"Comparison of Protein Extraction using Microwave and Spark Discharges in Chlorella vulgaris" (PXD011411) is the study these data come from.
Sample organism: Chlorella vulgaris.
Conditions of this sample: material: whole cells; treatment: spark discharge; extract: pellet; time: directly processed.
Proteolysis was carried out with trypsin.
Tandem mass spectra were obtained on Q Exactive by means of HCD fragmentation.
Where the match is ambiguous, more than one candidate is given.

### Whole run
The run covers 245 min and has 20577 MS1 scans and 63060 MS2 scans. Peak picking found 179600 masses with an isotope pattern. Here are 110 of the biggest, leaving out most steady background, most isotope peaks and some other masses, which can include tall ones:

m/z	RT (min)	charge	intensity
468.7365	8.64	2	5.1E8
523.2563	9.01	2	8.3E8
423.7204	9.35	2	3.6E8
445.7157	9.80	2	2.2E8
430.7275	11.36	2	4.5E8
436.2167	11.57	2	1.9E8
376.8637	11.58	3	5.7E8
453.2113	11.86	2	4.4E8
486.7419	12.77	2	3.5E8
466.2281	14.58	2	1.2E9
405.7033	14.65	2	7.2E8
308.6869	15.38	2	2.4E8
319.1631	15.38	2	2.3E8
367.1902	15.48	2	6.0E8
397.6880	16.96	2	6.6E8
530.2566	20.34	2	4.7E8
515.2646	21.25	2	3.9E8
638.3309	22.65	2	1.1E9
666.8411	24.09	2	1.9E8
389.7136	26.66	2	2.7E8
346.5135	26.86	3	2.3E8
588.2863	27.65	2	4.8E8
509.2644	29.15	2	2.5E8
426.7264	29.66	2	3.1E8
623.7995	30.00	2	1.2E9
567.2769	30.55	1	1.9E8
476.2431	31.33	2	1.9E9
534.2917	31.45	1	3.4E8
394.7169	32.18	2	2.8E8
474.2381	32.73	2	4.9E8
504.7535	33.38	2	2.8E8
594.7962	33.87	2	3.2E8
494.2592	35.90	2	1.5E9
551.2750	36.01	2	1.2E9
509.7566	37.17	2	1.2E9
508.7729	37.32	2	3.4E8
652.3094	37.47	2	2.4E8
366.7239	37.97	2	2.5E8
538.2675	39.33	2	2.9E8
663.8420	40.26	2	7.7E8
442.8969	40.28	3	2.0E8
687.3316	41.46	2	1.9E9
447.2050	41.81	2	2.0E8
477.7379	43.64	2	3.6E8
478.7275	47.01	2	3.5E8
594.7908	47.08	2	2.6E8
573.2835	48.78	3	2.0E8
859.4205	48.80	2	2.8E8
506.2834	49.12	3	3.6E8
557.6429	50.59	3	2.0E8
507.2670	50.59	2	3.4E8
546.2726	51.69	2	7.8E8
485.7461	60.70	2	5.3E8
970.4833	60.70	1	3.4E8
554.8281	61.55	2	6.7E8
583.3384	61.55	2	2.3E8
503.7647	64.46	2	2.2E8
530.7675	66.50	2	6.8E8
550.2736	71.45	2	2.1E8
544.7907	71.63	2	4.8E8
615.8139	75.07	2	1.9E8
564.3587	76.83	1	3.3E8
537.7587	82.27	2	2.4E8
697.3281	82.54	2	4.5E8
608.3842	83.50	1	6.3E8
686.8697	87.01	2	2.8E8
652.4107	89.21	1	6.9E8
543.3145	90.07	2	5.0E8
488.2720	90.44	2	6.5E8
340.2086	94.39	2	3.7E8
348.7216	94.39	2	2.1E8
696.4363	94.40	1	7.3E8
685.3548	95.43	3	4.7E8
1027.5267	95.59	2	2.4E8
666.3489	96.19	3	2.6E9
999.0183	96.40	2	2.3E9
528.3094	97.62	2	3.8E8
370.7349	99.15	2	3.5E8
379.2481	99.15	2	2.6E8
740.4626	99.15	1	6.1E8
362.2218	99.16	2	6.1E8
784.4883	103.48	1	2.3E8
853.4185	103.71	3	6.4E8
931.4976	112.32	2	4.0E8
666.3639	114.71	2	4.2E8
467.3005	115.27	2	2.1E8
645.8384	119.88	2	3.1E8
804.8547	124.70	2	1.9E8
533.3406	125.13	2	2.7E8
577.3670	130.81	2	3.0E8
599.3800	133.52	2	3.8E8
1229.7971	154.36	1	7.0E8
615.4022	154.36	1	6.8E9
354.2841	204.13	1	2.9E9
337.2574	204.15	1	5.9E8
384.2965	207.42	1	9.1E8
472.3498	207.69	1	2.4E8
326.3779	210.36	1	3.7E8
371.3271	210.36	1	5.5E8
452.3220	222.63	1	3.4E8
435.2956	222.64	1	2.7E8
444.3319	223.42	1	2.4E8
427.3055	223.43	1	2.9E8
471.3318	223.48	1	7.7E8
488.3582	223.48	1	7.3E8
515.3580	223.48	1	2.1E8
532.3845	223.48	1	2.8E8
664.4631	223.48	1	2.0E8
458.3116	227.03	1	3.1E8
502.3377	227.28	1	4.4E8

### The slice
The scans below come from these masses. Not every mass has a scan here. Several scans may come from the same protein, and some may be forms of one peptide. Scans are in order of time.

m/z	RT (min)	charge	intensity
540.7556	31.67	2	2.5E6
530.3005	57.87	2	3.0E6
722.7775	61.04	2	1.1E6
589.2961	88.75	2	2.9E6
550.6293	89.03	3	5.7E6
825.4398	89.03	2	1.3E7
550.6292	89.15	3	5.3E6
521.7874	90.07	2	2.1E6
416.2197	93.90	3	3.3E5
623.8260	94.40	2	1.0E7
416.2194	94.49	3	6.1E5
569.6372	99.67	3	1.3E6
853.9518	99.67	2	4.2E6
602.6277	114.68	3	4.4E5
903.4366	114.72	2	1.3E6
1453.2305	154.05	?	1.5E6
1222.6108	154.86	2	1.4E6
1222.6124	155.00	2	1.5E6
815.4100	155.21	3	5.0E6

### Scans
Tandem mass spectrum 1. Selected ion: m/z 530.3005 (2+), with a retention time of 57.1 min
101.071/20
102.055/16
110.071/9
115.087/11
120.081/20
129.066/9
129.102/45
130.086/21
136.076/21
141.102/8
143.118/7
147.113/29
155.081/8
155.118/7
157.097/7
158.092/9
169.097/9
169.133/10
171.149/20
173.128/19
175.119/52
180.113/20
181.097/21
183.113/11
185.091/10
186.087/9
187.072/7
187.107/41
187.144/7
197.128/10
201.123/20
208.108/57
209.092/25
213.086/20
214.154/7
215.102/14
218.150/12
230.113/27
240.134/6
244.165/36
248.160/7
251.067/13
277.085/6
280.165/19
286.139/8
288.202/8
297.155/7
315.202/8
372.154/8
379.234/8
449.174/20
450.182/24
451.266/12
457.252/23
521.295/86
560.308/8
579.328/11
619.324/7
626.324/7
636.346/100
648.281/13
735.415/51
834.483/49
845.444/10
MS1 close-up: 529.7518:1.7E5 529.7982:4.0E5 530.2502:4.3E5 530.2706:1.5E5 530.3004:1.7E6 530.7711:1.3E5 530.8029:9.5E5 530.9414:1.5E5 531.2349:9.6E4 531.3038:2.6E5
Peptide matches:
* QPVVGQYLR, probability 0.99
Fragment annotation: {"101.071": "a1", "129.102": "internal VG-28", "136.076": "imm Y", "157.097": "internal VG", "158.092": "y1-17", "169.133": "internal PV-28", "175.119": "y1", "186.087": "internal GQ", "197.128": "internal PV", "208.108": "b2-18", "209.092": "b2-17", "288.202": "y2", "451.266": "y3", "521.295": "precursor-18^2", "579.328": "y4", "619.324": "y5-17", "636.346": "y5", "735.415": "y6", "834.483": "y7"}

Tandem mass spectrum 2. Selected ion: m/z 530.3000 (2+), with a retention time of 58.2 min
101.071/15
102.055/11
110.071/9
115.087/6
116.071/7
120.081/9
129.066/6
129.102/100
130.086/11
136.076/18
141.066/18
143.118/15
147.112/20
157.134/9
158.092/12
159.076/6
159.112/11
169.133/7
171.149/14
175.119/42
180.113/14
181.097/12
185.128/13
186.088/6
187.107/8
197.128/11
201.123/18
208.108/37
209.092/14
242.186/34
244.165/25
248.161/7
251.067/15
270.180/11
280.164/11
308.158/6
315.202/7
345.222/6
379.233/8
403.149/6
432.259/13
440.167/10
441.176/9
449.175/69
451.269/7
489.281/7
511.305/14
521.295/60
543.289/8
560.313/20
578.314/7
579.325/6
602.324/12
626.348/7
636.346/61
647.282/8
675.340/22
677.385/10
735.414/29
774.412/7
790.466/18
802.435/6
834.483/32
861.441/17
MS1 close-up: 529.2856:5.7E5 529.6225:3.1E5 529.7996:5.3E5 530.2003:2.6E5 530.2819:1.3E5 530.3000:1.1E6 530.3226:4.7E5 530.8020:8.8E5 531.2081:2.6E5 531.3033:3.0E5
Same precursor as scan 1. Recurring here: scan 1's y1, y3, y4, y5, y6 and y7.
Peptide matches:
* QPVVGQYLR, probability 0.99
Fragment annotation: {"101.071": "a1", "136.076": "imm Y", "158.092": "y1-17", "175.119": "y1", "208.108": "b2-18", "209.092": "b2-17", "308.158": "b3-17", "451.269": "y3", "521.295": "precursor-18^2", "579.325": "y4", "636.346": "y5", "735.414": "y6", "834.483": "y7"}

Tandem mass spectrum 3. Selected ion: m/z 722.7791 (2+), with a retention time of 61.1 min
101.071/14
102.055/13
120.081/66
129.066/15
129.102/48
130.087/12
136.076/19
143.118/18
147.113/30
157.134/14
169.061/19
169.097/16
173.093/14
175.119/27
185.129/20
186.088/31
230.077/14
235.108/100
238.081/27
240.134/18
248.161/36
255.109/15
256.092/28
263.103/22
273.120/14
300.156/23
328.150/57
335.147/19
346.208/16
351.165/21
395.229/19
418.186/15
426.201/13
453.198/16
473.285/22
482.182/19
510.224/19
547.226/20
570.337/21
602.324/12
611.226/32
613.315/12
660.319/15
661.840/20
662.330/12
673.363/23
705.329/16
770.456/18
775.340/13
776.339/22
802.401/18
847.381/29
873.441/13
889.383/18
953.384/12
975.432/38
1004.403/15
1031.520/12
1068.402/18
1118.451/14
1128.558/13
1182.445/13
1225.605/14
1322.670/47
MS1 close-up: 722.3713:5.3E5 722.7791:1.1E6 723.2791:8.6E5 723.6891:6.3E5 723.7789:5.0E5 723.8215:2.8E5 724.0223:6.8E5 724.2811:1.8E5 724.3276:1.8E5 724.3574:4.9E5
Peptide matches:
* DFNDNDLEM(ox)C(cam)R, probability 0.99
Fragment annotation: {"102.055": "imm E", "120.081": "imm F", "175.119": "y1", "235.108": "a2", "263.103": "b2", "335.147": "y2", "418.186": "y3-64", "482.182": "y3", "547.226": "y4-64", "611.226": "y4", "775.340": "y6-64", "889.383": "y7-64", "953.384": "y7", "1004.403": "y8-64", "1068.402": "y8", "1118.451": "y9-64", "1182.445": "y9"}

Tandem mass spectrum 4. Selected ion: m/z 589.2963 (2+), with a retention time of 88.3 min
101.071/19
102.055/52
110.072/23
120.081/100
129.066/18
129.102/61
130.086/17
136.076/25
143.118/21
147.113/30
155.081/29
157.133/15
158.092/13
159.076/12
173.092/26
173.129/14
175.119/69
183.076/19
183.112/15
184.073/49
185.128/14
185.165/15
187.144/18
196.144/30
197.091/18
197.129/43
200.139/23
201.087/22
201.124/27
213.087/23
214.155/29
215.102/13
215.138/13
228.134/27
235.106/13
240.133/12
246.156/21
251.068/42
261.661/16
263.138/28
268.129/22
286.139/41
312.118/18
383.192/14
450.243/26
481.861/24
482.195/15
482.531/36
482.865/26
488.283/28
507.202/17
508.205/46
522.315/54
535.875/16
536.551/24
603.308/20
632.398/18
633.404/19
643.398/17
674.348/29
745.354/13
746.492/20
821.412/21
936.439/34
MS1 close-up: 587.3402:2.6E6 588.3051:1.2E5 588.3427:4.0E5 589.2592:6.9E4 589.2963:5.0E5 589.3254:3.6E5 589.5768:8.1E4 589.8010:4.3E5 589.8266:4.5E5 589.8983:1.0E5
Peptide matches:
* QIDFADLEAR, probability 0.99
Fragment annotation: {"101.071": "a1", "102.055": "imm E", "120.081": "imm F", "158.092": "y1-17", "175.119": "y1", "214.155": "a2", "246.156": "y2", "488.283": "y4", "603.308": "y5", "674.348": "y6", "821.412": "y7", "936.439": "y8"}

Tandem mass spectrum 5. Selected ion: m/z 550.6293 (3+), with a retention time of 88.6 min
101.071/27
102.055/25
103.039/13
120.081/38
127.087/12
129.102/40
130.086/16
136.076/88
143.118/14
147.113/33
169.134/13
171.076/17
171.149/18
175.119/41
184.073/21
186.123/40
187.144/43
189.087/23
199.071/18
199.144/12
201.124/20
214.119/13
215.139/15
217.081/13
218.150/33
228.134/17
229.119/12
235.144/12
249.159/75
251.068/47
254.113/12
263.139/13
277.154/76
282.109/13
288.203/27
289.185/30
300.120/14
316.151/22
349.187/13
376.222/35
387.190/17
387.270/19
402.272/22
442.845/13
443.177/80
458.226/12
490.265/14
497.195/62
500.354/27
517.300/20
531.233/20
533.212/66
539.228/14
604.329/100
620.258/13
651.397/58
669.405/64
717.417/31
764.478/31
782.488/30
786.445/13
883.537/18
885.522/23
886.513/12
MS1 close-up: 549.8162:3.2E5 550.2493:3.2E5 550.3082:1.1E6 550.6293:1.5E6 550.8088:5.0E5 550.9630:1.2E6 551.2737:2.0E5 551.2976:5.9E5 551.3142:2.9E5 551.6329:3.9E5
Peptide matches:
* IYVVQGGDTLSDIAAK, probability 0.99
Fragment annotation: {"101.071": "imm Q", "129.102": "y1-18", "130.086": "y1-17", "136.076": "imm Y", "147.113": "y1", "201.124": "y2-17", "218.150": "y2", "249.159": "a2", "277.154": "b2", "289.185": "y3", "316.151": "internal LSD", "376.222": "b3", "387.190": "internal GDTL", "402.272": "y4", "490.265": "internal YVVQ", "517.300": "y5", "604.329": "y6", "717.417": "y7"}

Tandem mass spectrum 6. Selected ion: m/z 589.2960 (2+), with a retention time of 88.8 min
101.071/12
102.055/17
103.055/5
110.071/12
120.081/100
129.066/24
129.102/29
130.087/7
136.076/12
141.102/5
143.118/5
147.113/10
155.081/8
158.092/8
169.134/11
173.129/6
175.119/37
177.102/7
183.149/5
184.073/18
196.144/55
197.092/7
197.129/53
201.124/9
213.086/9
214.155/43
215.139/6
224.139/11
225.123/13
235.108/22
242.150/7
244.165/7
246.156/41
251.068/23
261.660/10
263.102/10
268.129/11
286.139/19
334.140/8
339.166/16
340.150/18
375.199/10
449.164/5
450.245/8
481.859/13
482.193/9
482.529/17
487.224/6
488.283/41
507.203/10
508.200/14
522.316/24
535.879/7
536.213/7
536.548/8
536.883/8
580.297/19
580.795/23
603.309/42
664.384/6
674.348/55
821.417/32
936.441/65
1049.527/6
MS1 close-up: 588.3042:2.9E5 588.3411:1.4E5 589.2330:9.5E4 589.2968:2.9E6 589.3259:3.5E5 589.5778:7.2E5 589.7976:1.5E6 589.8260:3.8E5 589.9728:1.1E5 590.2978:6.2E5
Same precursor as scan 4. Recurring here: that scan's y1, y2, y4, y5, y6, y7 and y8.
Peptide matches:
* QIDFADLEAR, probability 0.99
Fragment annotation: {"101.071": "a1", "102.055": "imm E", "120.081": "imm F", "158.092": "y1-17", "175.119": "y1", "214.155": "a2", "224.139": "b2-18", "225.123": "b2-17", "235.108": "internal DF-28", "242.150": "b2", "246.156": "y2", "263.102": "internal DF", "334.140": "internal DFA", "339.166": "b3-18", "340.150": "b3-17", "375.199": "y3", "449.164": "internal DFAD", "487.224": "b4-17", "488.283": "y4", "603.309": "y5", "674.348": "y6", "821.417": "y7", "936.441": "y8", "1049.527": "y9"}

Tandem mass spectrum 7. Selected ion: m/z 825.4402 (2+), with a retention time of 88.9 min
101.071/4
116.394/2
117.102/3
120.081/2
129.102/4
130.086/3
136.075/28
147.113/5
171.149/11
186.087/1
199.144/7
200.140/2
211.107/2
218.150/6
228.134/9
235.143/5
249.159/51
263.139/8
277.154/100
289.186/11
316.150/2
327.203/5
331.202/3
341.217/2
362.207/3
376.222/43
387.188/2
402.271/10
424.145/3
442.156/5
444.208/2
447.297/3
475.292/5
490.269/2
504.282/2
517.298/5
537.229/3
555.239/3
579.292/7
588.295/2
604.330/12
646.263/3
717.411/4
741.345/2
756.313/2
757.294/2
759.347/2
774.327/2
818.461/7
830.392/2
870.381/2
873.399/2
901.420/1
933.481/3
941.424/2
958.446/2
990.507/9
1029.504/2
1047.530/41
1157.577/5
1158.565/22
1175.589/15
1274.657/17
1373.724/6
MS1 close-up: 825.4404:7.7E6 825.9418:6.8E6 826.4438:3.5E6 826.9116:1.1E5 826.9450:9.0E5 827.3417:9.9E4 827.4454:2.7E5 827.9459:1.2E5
Same neutral mass as scan 5, at another charge and at about the same time. The peaks in common include that scan's b3, y1, y2, y3, y4, y5, y6 and y7.
Peptide matches:
* IYVVQGGDTLSDIAAK, probability 0.99
Fragment annotation: {"101.071": "imm Q", "129.102": "y1-18", "130.086": "y1-17", "136.075": "imm Y", "147.113": "y1", "171.149": "internal VV-28", "186.087": "internal QG", "199.144": "internal VV", "200.140": "y2-18", "218.150": "y2", "228.134": "internal VQ", "235.143": "internal YV-28", "249.159": "a2", "263.139": "internal YV", "277.154": "b2", "289.186": "y3", "316.150": "internal LSD", "327.203": "internal VVQ", "362.207": "internal YVV", "376.222": "b3", "387.188": "internal GDTL", "402.271": "y4", "447.297": "a4", "475.292": "b4", "490.269": "internal YVVQ", "517.298": "y5", "579.292": "y12-18^2", "588.295": "y12^2", "604.330": "y6", "717.411": "y7", "818.461": "y8", "990.507": "y10", "1047.530": "y11", "1157.577": "y12-18", "1158.565": "y12-17", "1175.589": "y12", "1274.657": "y13", "1373.724": "y14"}

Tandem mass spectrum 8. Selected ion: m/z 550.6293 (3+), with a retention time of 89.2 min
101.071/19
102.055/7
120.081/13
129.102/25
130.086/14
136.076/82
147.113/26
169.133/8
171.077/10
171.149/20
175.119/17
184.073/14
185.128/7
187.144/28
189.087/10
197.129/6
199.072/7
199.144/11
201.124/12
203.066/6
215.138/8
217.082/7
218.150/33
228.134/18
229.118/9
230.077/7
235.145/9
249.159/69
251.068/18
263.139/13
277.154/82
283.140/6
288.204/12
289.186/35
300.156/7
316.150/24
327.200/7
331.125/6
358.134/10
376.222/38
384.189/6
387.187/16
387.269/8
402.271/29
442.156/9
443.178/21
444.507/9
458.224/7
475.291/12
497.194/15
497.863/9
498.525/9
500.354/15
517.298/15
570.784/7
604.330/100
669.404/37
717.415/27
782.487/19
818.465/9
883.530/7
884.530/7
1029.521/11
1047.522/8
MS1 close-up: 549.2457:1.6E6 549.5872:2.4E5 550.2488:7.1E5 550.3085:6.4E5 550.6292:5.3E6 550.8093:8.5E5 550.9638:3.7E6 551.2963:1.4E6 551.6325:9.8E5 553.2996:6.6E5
Same precursor as scan 5. The peaks in common include that scan's b3, y1, y2, y3, y4, y5, y6 and y7.
Peptide matches:
* IYVVQGGDTLSDIAAK, probability 0.99
Fragment annotation: {"101.071": "imm Q", "129.102": "y1-18", "130.086": "y1-17", "136.076": "imm Y", "147.113": "y1", "171.149": "internal VV-28", "185.128": "internal IA", "187.144": "internal TL-28", "189.087": "internal DT-28", "197.129": "internal TL-18", "199.072": "internal DT-18", "199.144": "internal VV", "201.124": "y2-17", "203.066": "internal SD", "215.138": "internal TL", "217.082": "internal DT", "218.150": "y2", "228.134": "internal VQ", "229.118": "internal DI", "230.077": "internal GGD", "235.145": "internal YV-28", "249.159": "a2", "263.139": "internal YV", "277.154": "b2", "289.186": "y3", "300.156": "internal DIA", "316.150": "internal LSD", "327.200": "internal VVQ", "331.125": "internal GGDT", "358.134": "internal QGGD", "376.222": "b3", "387.187": "internal GDTL", "402.271": "y4", "475.291": "b4", "517.298": "y5", "604.330": "y6", "717.415": "y7", "818.465": "y8", "1029.521": "b10-17", "1047.522": "y11"}

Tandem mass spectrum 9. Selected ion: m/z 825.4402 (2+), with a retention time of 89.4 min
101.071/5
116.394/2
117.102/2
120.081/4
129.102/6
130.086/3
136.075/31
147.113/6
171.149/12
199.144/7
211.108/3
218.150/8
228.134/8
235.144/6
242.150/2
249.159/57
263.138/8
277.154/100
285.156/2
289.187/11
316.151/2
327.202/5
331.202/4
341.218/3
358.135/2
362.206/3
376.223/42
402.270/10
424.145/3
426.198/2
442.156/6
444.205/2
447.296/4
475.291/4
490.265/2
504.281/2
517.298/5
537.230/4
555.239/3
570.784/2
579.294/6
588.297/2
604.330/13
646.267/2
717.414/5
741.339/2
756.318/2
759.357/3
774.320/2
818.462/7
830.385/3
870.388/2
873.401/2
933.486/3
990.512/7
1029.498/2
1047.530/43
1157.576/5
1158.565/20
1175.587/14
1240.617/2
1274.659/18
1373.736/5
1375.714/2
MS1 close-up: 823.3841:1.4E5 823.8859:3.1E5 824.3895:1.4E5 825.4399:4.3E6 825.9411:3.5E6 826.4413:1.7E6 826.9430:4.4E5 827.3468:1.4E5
Same precursor as scan 7. Shared peaks include that scan's y7, y8, y10, y11, y12, y12^2, y13 and y14.
Peptide matches:
* IYVVQGGDTLSDIAAK, probability 0.99
Fragment annotation: {"101.071": "imm Q", "129.102": "y1-18", "130.086": "y1-17", "136.075": "imm Y", "147.113": "y1", "171.149": "internal VV-28", "199.144": "internal VV", "218.150": "y2", "228.134": "internal VQ", "235.144": "internal YV-28", "249.159": "a2", "263.138": "internal YV", "277.154": "b2", "285.156": "internal VQG", "289.187": "y3", "316.151": "internal LSD", "327.202": "internal VVQ", "358.135": "internal QGGD", "362.206": "internal YVV", "376.223": "b3", "402.270": "y4", "447.296": "a4", "475.291": "b4", "490.265": "internal YVVQ", "517.298": "y5", "579.294": "y12-18^2", "588.297": "y12^2", "604.330": "y6", "717.414": "y7", "818.462": "y8", "990.512": "y10", "1047.530": "y11", "1157.576": "y12-18", "1158.565": "y12-17", "1175.587": "y12", "1274.659": "y13", "1373.736": "y14"}

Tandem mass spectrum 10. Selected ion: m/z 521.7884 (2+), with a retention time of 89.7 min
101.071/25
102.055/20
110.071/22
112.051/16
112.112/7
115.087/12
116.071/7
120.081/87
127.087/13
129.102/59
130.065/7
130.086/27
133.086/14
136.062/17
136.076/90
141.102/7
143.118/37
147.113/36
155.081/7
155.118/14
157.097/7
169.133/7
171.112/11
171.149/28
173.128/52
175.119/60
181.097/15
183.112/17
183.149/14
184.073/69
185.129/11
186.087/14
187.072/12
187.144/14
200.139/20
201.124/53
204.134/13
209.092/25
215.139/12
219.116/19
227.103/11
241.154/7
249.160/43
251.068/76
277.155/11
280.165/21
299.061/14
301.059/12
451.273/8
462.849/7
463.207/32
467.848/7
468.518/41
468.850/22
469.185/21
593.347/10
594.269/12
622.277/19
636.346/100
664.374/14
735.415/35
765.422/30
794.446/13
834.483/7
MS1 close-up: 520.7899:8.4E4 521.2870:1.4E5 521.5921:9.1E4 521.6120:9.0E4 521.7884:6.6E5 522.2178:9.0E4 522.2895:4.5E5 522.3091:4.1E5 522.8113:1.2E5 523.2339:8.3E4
Compared with scan 2, the neutral mass is about 17.02 Da lighter. The peaks in common include that scan's y1, y5, y6 and y7.
Peptide matches:
* (pyro)-QPVVGQYLR, probability 0.99
Fragment annotation: {"101.071": "imm Q", "136.076": "imm Y", "175.119": "y1", "181.097": "a2", "209.092": "b2", "280.165": "a3", "636.346": "y5", "735.415": "y6", "834.483": "y7"}

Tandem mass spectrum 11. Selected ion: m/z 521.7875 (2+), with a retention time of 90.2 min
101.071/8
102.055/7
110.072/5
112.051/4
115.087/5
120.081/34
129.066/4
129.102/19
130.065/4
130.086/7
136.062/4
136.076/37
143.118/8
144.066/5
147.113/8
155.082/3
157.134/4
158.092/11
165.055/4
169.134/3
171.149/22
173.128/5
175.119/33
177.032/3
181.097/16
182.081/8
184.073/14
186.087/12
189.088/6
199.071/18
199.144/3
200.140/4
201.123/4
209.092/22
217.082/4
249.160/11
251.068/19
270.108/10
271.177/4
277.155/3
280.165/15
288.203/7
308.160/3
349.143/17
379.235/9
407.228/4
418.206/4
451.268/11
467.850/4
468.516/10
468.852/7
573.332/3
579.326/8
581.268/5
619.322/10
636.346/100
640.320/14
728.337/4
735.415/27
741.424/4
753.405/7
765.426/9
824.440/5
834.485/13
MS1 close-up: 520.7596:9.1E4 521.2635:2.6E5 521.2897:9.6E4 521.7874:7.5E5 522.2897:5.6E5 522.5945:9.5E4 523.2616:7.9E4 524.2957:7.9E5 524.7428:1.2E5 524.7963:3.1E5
Same precursor as scan 10. The peaks in common include scan 10's b2, y1, y5, y6 and y7.
Peptide matches:
* (pyro)-QPVVGQYLR, probability 0.99
Fragment annotation: {"101.071": "imm Q", "136.076": "imm Y", "158.092": "y1-17", "171.149": "internal VV-28", "175.119": "y1", "181.097": "a2", "186.087": "internal GQ", "199.144": "internal VV", "209.092": "b2", "249.160": "internal YL-28", "271.177": "y2-17", "277.155": "internal YL", "280.165": "a3", "288.203": "y2", "308.160": "b3", "379.235": "a4", "407.228": "b4", "451.268": "y3", "579.326": "y4", "619.322": "y5-17", "636.346": "y5", "735.415": "y6", "834.485": "y7"}

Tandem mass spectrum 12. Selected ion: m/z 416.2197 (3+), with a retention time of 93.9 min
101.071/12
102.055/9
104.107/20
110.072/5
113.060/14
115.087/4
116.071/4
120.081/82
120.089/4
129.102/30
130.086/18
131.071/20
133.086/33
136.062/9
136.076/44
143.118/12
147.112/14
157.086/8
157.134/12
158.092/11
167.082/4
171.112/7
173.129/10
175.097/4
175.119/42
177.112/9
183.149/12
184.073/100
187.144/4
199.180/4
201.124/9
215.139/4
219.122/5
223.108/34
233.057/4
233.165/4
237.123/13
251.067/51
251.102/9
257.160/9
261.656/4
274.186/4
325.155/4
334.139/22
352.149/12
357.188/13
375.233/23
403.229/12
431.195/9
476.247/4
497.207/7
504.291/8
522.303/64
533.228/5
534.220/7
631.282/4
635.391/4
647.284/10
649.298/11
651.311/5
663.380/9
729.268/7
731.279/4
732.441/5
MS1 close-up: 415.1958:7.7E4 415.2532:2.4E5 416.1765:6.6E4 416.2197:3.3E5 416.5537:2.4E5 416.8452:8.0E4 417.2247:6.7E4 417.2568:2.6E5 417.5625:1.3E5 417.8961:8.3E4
Peptide matches:
* SYTYPIFTVR, probability 0.99
Fragment annotation: {"120.081": "imm F", "136.076": "imm Y", "158.092": "y1-17", "173.129": "internal TV-28", "175.119": "y1", "201.124": "internal TV", "223.108": "a2", "251.102": "b2", "257.160": "y2-17", "261.656": "y4^2", "274.186": "y2", "334.139": "b3-18", "352.149": "b3", "375.233": "y3", "497.207": "b4-18", "504.291": "y4-18", "522.303": "y4", "635.391": "y5", "732.441": "y6"}

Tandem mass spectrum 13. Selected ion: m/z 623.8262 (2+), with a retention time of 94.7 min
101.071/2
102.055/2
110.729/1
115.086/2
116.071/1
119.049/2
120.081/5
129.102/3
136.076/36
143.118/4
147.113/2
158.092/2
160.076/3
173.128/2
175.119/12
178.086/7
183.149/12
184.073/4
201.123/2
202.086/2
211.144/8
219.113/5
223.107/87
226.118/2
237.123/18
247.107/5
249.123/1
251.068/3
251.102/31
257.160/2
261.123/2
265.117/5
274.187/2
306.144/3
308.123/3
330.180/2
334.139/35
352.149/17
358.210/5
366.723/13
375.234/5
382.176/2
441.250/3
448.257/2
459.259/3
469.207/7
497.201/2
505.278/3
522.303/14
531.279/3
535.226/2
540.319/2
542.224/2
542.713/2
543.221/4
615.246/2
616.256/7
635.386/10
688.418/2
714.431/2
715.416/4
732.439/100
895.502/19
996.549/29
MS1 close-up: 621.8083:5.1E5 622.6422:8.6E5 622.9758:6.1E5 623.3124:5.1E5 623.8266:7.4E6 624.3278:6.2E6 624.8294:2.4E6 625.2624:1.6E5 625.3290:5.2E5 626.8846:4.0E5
Same neutral mass as scan 12, in a different charge state. Recurring here: that scan's b2, b3, y1, y2, y3, y4, y5 and y6.
Peptide matches:
* SYTYPIFTVR, probability 0.99
Fragment annotation: {"120.081": "imm F", "136.076": "imm Y", "158.092": "y1-17", "173.128": "internal TV-28", "175.119": "y1", "183.149": "internal PI-28", "201.123": "internal TV", "211.144": "internal PI", "223.107": "a2", "237.123": "internal YT-28", "247.107": "internal YT-18", "249.123": "internal FT", "251.102": "b2", "257.160": "y2-17", "261.123": "internal YP", "265.117": "internal YT", "274.187": "y2", "334.139": "b3-18", "352.149": "b3", "358.210": "y3-17", "366.723": "y6^2", "375.234": "y3", "448.257": "y7^2", "459.259": "internal PIFT", "497.201": "b4-18", "505.278": "y4-17", "522.303": "y4", "635.386": "y5", "714.431": "y6-18", "715.416": "y6-17", "732.439": "y6", "895.502": "y7", "996.549": "y8"}

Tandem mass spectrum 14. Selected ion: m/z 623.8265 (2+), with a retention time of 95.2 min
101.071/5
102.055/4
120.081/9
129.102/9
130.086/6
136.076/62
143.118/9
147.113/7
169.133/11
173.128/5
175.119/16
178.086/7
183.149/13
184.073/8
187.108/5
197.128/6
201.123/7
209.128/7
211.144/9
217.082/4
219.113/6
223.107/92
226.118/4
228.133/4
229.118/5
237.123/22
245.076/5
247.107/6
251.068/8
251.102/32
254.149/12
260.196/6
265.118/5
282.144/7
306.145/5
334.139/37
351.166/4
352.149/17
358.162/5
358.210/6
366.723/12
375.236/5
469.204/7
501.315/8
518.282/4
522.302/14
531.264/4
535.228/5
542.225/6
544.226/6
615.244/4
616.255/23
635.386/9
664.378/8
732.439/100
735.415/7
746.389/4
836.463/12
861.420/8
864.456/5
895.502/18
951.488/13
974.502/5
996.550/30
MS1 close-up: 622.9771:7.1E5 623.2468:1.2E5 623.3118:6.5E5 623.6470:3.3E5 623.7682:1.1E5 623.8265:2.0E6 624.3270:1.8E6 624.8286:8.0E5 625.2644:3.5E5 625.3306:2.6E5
Same precursor as scan 13. Recurring here: that scan's y1, y3, y4, y5, y6, y6^2, y7 and y8.
Peptide matches:
* SYTYPIFTVR, probability 0.99
Fragment annotation: {"120.081": "imm F", "136.076": "imm Y", "173.128": "internal TV-28", "175.119": "y1", "183.149": "internal PI-28", "201.123": "internal TV", "211.144": "internal PI", "223.107": "a2", "237.123": "internal YT-28", "247.107": "internal YT-18", "251.102": "b2", "265.118": "internal YT", "334.139": "b3-18", "352.149": "b3", "358.210": "y3-17", "366.723": "y6^2", "375.236": "y3", "522.302": "y4", "635.386": "y5", "732.439": "y6", "895.502": "y7", "996.550": "y8"}

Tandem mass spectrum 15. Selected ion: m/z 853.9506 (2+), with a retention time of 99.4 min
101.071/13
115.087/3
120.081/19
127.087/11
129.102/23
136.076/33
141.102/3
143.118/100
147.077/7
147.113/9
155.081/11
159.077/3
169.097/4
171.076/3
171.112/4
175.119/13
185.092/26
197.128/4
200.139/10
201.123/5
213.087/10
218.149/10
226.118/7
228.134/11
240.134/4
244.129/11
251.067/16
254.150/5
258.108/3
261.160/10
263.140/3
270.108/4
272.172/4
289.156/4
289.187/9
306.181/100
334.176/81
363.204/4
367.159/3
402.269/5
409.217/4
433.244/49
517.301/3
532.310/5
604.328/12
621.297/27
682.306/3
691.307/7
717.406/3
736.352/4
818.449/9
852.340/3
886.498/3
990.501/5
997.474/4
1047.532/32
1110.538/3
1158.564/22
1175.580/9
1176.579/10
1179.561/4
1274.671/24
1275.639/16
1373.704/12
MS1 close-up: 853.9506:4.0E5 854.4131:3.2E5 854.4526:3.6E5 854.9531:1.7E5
Against scan 5, the neutral mass is about 57.02 Da heavier. The peaks in common include scan 5's y1, y2, y3, y4, y5 and y6. Moved by the same mass: scan 5's b2 to 334.176, b3 to 433.244.
Peptide matches:
* (cam)-IYVVQGGDTLSDIAAK, probability 0.90
Fragment annotation: {"101.071": "imm Q", "129.102": "y1-18", "136.076": "imm Y", "143.118": "a1", "147.113": "y1", "171.112": "b1", "200.139": "y2-18", "201.123": "y2-17", "218.149": "y2", "228.134": "internal VQ", "263.140": "internal YV", "289.187": "y3", "306.181": "a2", "334.176": "b2", "402.269": "y4", "433.244": "b3", "517.301": "y5", "532.310": "b4", "604.328": "y6", "717.406": "b6", "818.449": "y8", "990.501": "b9", "1047.532": "y11", "1158.564": "y12-17", "1175.580": "y12", "1176.579": "y12 13C", "1274.671": "y13", "1373.704": "y14"}

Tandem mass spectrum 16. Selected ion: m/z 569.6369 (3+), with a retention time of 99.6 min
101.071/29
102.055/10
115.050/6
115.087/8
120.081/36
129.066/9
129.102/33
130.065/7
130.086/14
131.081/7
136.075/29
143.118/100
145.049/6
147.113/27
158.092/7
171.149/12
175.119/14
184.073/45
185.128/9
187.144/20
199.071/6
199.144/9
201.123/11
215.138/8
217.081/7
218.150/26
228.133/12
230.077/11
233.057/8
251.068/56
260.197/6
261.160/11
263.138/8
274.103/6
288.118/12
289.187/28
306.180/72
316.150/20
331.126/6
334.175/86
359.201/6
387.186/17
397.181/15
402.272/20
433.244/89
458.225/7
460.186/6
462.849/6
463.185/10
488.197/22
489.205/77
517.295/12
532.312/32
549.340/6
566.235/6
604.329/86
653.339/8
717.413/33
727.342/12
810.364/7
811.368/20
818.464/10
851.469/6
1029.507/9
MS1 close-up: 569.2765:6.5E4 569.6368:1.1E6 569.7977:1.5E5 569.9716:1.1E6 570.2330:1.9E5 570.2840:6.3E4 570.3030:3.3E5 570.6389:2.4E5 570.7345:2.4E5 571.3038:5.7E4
The same neutral mass as scan 15, at another charge and at about the same time. The peaks in common include scan 15's b4, y1, y2, y3, y4, y5, y6 and y8.
Peptide matches:
* (cam)-IYVVQGGDTLSDIAAK, probability 0.75
* anything else, probability 0.25
Fragment annotation: {"101.071": "imm Q", "115.050": "internal GG", "129.102": "y1-18", "130.086": "y1-17", "136.075": "imm Y", "143.118": "a1", "147.113": "y1", "171.149": "internal VV-28", "185.128": "internal IA", "187.144": "internal TL-28", "199.071": "internal DT-18", "199.144": "internal VV", "201.123": "y2-17", "215.138": "internal TL", "217.081": "internal DT", "218.150": "y2", "228.133": "internal VQ", "230.077": "internal GGD", "263.138": "internal YV", "274.103": "internal GDT", "289.187": "y3", "306.180": "a2", "316.150": "internal LSD", "331.126": "internal GGDT", "334.175": "b2", "387.186": "internal GDTL", "402.272": "y4", "433.244": "b3", "517.295": "y5", "532.312": "b4", "604.329": "y6", "717.413": "y7", "818.464": "y8"}

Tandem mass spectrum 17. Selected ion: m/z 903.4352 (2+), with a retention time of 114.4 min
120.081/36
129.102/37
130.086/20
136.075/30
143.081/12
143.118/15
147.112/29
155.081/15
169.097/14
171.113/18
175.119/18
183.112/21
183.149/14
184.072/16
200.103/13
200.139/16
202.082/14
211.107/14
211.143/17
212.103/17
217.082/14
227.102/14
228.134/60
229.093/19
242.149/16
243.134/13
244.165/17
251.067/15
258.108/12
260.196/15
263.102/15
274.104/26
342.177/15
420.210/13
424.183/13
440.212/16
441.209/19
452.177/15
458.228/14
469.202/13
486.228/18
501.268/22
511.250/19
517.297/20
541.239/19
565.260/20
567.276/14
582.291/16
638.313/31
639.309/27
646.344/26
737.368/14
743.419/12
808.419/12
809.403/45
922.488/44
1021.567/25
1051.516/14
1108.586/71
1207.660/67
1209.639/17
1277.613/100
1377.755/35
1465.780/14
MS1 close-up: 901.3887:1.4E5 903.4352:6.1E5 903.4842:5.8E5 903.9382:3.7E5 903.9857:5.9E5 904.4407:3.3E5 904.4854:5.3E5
Peptide matches:
* AASEGLPEGWAVAFDASK, probability 0.90
Fragment annotation: {"120.081": "imm F", "129.102": "y1-18", "130.086": "y1-17", "143.081": "b2", "147.112": "y1", "212.103": "b3-18", "242.149": "internal AVA", "274.104": "internal SEG", "420.210": "y4", "511.250": "b6-18", "541.239": "internal PEGWA", "567.276": "y5", "638.313": "y6", "639.309": "y12^2", "808.419": "y8", "1051.516": "y10", "1277.613": "y12"}
Another precursor seems to contribute: LNNSGIVSVLYEQELK (2+), giving b2 228.134, y2 260.196, b3 342.177, b5 486.228, y4 517.297, y5 646.344, y6 809.403, y7 922.488, y9 1108.586, y10 1207.660, y12 1377.755

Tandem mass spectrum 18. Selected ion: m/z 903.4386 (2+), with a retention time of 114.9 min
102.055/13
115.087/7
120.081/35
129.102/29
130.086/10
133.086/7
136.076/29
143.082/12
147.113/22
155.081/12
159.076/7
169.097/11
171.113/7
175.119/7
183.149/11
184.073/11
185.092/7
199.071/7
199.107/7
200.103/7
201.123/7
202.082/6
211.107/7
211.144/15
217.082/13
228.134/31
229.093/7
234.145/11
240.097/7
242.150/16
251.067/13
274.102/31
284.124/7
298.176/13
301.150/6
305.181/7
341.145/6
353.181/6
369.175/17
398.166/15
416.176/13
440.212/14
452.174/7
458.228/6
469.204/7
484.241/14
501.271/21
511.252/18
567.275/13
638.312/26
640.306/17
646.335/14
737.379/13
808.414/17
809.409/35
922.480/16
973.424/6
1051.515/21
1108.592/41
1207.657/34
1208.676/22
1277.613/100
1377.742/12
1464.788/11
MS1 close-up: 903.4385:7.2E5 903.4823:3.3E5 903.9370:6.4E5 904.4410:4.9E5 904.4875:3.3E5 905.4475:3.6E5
Same precursor as scan 17. The peaks in common include that scan's b2, y1, y5, y6, y8, y10 and y12.
Peptide matches:
* AASEGLPEGWAVAFDASK, probability 0.99
Fragment annotation: {"102.055": "imm E", "115.087": "a2", "120.081": "imm F", "129.102": "y1-18", "130.086": "y1-17", "143.082": "b2", "147.113": "y1", "234.145": "y2", "242.150": "internal AVA", "274.102": "internal SEG", "284.124": "internal PEG", "305.181": "y3", "341.145": "b4-18", "398.166": "b5-18", "416.176": "b5", "511.252": "b6-18", "567.275": "y5", "638.312": "y6", "640.306": "internal PEGWAV", "737.379": "y7", "808.414": "y8", "1051.515": "y10", "1277.613": "y12"}

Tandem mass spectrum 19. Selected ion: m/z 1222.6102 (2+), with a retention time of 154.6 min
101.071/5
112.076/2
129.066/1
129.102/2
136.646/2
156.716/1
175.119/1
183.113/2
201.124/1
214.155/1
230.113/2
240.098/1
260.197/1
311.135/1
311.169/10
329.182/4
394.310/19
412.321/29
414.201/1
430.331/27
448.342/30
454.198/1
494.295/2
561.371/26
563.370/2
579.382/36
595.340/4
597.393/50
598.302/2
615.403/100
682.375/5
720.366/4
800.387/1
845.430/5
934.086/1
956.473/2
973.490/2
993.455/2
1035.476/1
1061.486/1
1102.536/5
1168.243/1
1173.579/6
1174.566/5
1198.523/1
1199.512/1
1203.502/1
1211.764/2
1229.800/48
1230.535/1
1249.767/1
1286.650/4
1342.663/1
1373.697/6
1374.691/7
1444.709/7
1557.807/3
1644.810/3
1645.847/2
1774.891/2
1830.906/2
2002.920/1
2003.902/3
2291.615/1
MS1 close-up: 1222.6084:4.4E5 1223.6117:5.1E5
Peptide matches:
* VTQLGDGESLASLAEQYSTSFLK, probability 0.90
Fragment annotation: {"101.071": "imm Q", "129.102": "y1-18", "183.113": "b2-18", "201.124": "b2", "260.197": "y2", "311.169": "b3-18", "329.182": "b3", "494.295": "y4", "595.340": "y5", "682.375": "y6", "800.387": "b8", "845.430": "y7", "956.473": "y8-17", "973.490": "y8", "993.455": "y19-17^2", "1102.536": "y9", "1173.579": "y10", "1286.650": "y11", "1342.663": "b14", "1373.697": "y12", "1374.691": "y12 13C", "1444.709": "y13", "1557.807": "y14", "1830.906": "y17"}

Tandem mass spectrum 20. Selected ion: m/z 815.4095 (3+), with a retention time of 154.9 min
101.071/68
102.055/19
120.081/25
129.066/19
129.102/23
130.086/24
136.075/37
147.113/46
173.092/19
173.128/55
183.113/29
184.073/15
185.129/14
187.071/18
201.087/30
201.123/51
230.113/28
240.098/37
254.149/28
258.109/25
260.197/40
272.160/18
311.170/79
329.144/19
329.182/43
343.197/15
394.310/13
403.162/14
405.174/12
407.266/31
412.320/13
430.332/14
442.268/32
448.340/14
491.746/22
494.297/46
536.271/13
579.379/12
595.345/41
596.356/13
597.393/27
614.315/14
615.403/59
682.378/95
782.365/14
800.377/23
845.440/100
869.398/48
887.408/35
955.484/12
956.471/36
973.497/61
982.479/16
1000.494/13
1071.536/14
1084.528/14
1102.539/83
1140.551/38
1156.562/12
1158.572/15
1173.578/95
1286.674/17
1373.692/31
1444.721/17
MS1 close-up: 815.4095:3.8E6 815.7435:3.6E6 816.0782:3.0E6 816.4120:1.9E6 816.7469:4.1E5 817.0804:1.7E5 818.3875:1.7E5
Same neutral mass as scan 19, in a different charge state and at about the same time. The peaks in common include that scan's y5, y6, y7, y8, y9, y10, y12 and y13.
Peptide matches:
* VTQLGDGESLASLAEQYSTSFLK, probability 0.99
Fragment annotation: {"101.071": "imm Q", "102.055": "imm E", "120.081": "imm F", "129.102": "y1-18", "130.086": "y1-17", "136.075": "imm Y", "147.113": "y1", "173.092": "internal AE-28", "173.128": "a2", "183.113": "b2-18", "185.129": "internal LA", "187.071": "internal GE", "201.087": "internal AE", "201.123": "b2", "230.113": "internal TQ", "240.098": "internal EQ-18", "254.149": "internal SLA-18", "258.109": "internal EQ", "260.197": "y2", "272.160": "internal SLA", "311.170": "b3-18", "329.144": "internal AEQ", "329.182": "b3", "343.197": "internal TQL", "407.266": "y3", "442.268": "b4", "494.297": "y4", "595.345": "y5", "614.315": "b6", "682.378": "y6", "782.365": "b8-18", "800.377": "b8", "845.440": "y7", "869.398": "b9-18", "887.408": "b9", "955.484": "y8-18", "956.471": "y8-17", "973.497": "y8", "982.479": "b10-18", "1000.494": "b10", "1071.536": "b11", "1084.528": "y9-18", "1102.539": "y9", "1140.551": "b12-18", "1158.572": "b12", "1173.578": "y10", "1373.692": "y12", "1444.721": "y13"}

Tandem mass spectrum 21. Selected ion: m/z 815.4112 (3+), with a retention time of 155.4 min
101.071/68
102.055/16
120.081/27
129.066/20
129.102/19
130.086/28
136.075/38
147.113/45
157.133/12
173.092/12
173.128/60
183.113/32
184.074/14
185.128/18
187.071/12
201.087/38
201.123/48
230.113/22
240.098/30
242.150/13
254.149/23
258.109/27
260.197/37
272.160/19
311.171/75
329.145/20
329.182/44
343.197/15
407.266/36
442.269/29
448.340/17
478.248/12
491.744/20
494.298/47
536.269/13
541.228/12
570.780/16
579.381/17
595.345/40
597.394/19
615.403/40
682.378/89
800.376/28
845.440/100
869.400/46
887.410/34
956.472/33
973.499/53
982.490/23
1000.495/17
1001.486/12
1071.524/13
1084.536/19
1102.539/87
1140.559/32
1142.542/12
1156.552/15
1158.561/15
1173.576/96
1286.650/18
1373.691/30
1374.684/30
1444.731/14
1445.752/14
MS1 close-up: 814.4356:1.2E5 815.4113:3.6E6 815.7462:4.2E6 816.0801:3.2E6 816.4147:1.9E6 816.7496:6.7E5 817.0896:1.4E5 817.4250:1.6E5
Same precursor as scan 20. Recurring here: scan 20's y5, y6, y7, y8, y9, y10, y12 and y13.
Peptide matches:
* VTQLGDGESLASLAEQYSTSFLK, probability 0.99
Fragment annotation: {"101.071": "imm Q", "102.055": "imm E", "120.081": "imm F", "129.102": "y1-18", "130.086": "y1-17", "136.075": "imm Y", "147.113": "y1", "157.133": "internal LA-28", "173.092": "internal AE-28", "173.128": "a2", "183.113": "b2-18", "185.128": "internal LA", "187.071": "internal GE", "201.087": "internal AE", "201.123": "b2", "230.113": "internal TQ", "240.098": "internal EQ-18", "242.150": "internal QL", "254.149": "internal SLA-18", "258.109": "internal EQ", "260.197": "y2", "272.160": "internal SLA", "311.171": "b3-18", "329.145": "internal AEQ", "329.182": "b3", "343.197": "internal TQL", "407.266": "y3", "442.269": "b4", "478.248": "y8-18^2", "494.298": "y4", "595.345": "y5", "682.378": "y6", "800.376": "b8", "845.440": "y7", "869.400": "b9-18", "887.410": "b9", "956.472": "y8-17", "973.499": "y8", "982.490": "b10-18", "1000.495": "b10", "1071.524": "b11", "1084.536": "y9-18", "1102.539": "y9", "1140.559": "b12-18", "1156.552": "y10-17", "1158.561": "b12", "1173.576": "y10", "1373.691": "y12", "1374.684": "y12 13C", "1444.731": "y13"}

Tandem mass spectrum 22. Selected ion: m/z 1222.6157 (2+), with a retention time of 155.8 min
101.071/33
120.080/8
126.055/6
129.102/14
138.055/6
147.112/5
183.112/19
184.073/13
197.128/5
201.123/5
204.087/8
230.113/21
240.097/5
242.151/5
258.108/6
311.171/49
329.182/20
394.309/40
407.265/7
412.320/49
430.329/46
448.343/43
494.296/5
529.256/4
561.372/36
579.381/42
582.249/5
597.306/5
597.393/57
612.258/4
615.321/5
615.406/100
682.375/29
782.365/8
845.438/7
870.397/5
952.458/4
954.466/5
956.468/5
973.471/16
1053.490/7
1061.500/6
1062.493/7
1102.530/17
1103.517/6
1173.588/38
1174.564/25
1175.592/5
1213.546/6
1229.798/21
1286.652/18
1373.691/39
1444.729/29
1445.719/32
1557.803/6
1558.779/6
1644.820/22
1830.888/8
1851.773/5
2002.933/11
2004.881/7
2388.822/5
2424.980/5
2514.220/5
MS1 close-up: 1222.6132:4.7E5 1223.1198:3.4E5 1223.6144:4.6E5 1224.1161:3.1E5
Same neutral mass as scan 21, at another charge and at about the same time. The peaks in common include scan 21's y3, y4, y6, y7, y9, y10, y12 and y13.
Peptide matches:
* VTQLGDGESLASLAEQYSTSFLK, probability 0.99
Fragment annotation: {"101.071": "imm Q", "120.080": "imm F", "129.102": "y1-18", "147.112": "y1", "183.112": "b2-18", "201.123": "b2", "311.171": "b3-18", "329.182": "b3", "407.265": "y3", "494.296": "y4", "682.375": "y6", "782.365": "b8-18", "845.438": "y7", "870.397": "b9-17", "956.468": "y8-17", "973.471": "y18^2", "1102.530": "y9", "1173.588": "y10", "1286.652": "y11", "1373.691": "y12", "1444.729": "y13", "1557.803": "y14", "1644.820": "y15", "1830.888": "y17", "2002.933": "y19"}

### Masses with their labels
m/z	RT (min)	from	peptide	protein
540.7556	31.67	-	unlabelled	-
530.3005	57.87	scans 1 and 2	QPVVGQYLR	Uncharacterized protein (A0A9D4TFL4)
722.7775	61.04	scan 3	DFNDNDLEM(ox)C(cam)R	Uncharacterized protein (A0A9D4TFL4)
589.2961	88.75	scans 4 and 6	QIDFADLEAR	WW domain-containing protein (A0A9D4TSV9)
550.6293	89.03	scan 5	IYVVQGGDTLSDIAAK	Uncharacterized protein (A0A9D4TFL4)
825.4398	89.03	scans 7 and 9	IYVVQGGDTLSDIAAK	Uncharacterized protein (A0A9D4TFL4)
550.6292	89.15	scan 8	IYVVQGGDTLSDIAAK	Uncharacterized protein (A0A9D4TFL4)
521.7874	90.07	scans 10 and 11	(pyro)-QPVVGQYLR	Uncharacterized protein (A0A9D4TFL4)
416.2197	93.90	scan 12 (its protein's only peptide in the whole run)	SYTYPIFTVR	psbF (rests on one peptide)
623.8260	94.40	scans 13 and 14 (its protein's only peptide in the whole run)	SYTYPIFTVR	psbF (rests on one peptide)
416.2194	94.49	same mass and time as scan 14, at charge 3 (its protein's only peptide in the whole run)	SYTYPIFTVR	psbF (rests on one peptide)
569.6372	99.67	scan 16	(cam)-IYVVQGGDTLSDIAAK (uncertain)	Uncharacterized protein (A0A9D4TFL4), if the peptide is right
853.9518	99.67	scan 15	(cam)-IYVVQGGDTLSDIAAK	Uncharacterized protein (A0A9D4TFL4)
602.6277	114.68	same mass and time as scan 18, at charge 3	AASEGLPEGWAVAFDASK	WW domain-containing protein (A0A9D4TSV9)
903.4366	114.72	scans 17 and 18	AASEGLPEGWAVAFDASK	WW domain-containing protein (A0A9D4TSV9)
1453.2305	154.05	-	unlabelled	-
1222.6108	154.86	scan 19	VTQLGDGESLASLAEQYSTSFLK	Uncharacterized protein (A0A9D4TFL4)
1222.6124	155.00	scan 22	VTQLGDGESLASLAEQYSTSFLK	Uncharacterized protein (A0A9D4TFL4)
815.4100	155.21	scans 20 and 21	VTQLGDGESLASLAEQYSTSFLK	Uncharacterized protein (A0A9D4TFL4)

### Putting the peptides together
- Scans 1, 2, 3, 5, 7, 8, 9, 10, 11, 15, 19, 20, 21 and 22: 4 peptides of Uncharacterized protein (D9Q98_009618, A0A9D4TFL4). These scans cover residues 396-404, 415-441 and 494-516 of its 659 residues. Scan 16 may belong here too.
- Scans 4, 6, 17 and 18: 2 peptides of WW domain-containing protein (D9Q98_003349, A0A9D4TSV9). These scans cover residues 66-75 and 143-160 of its 184 residues.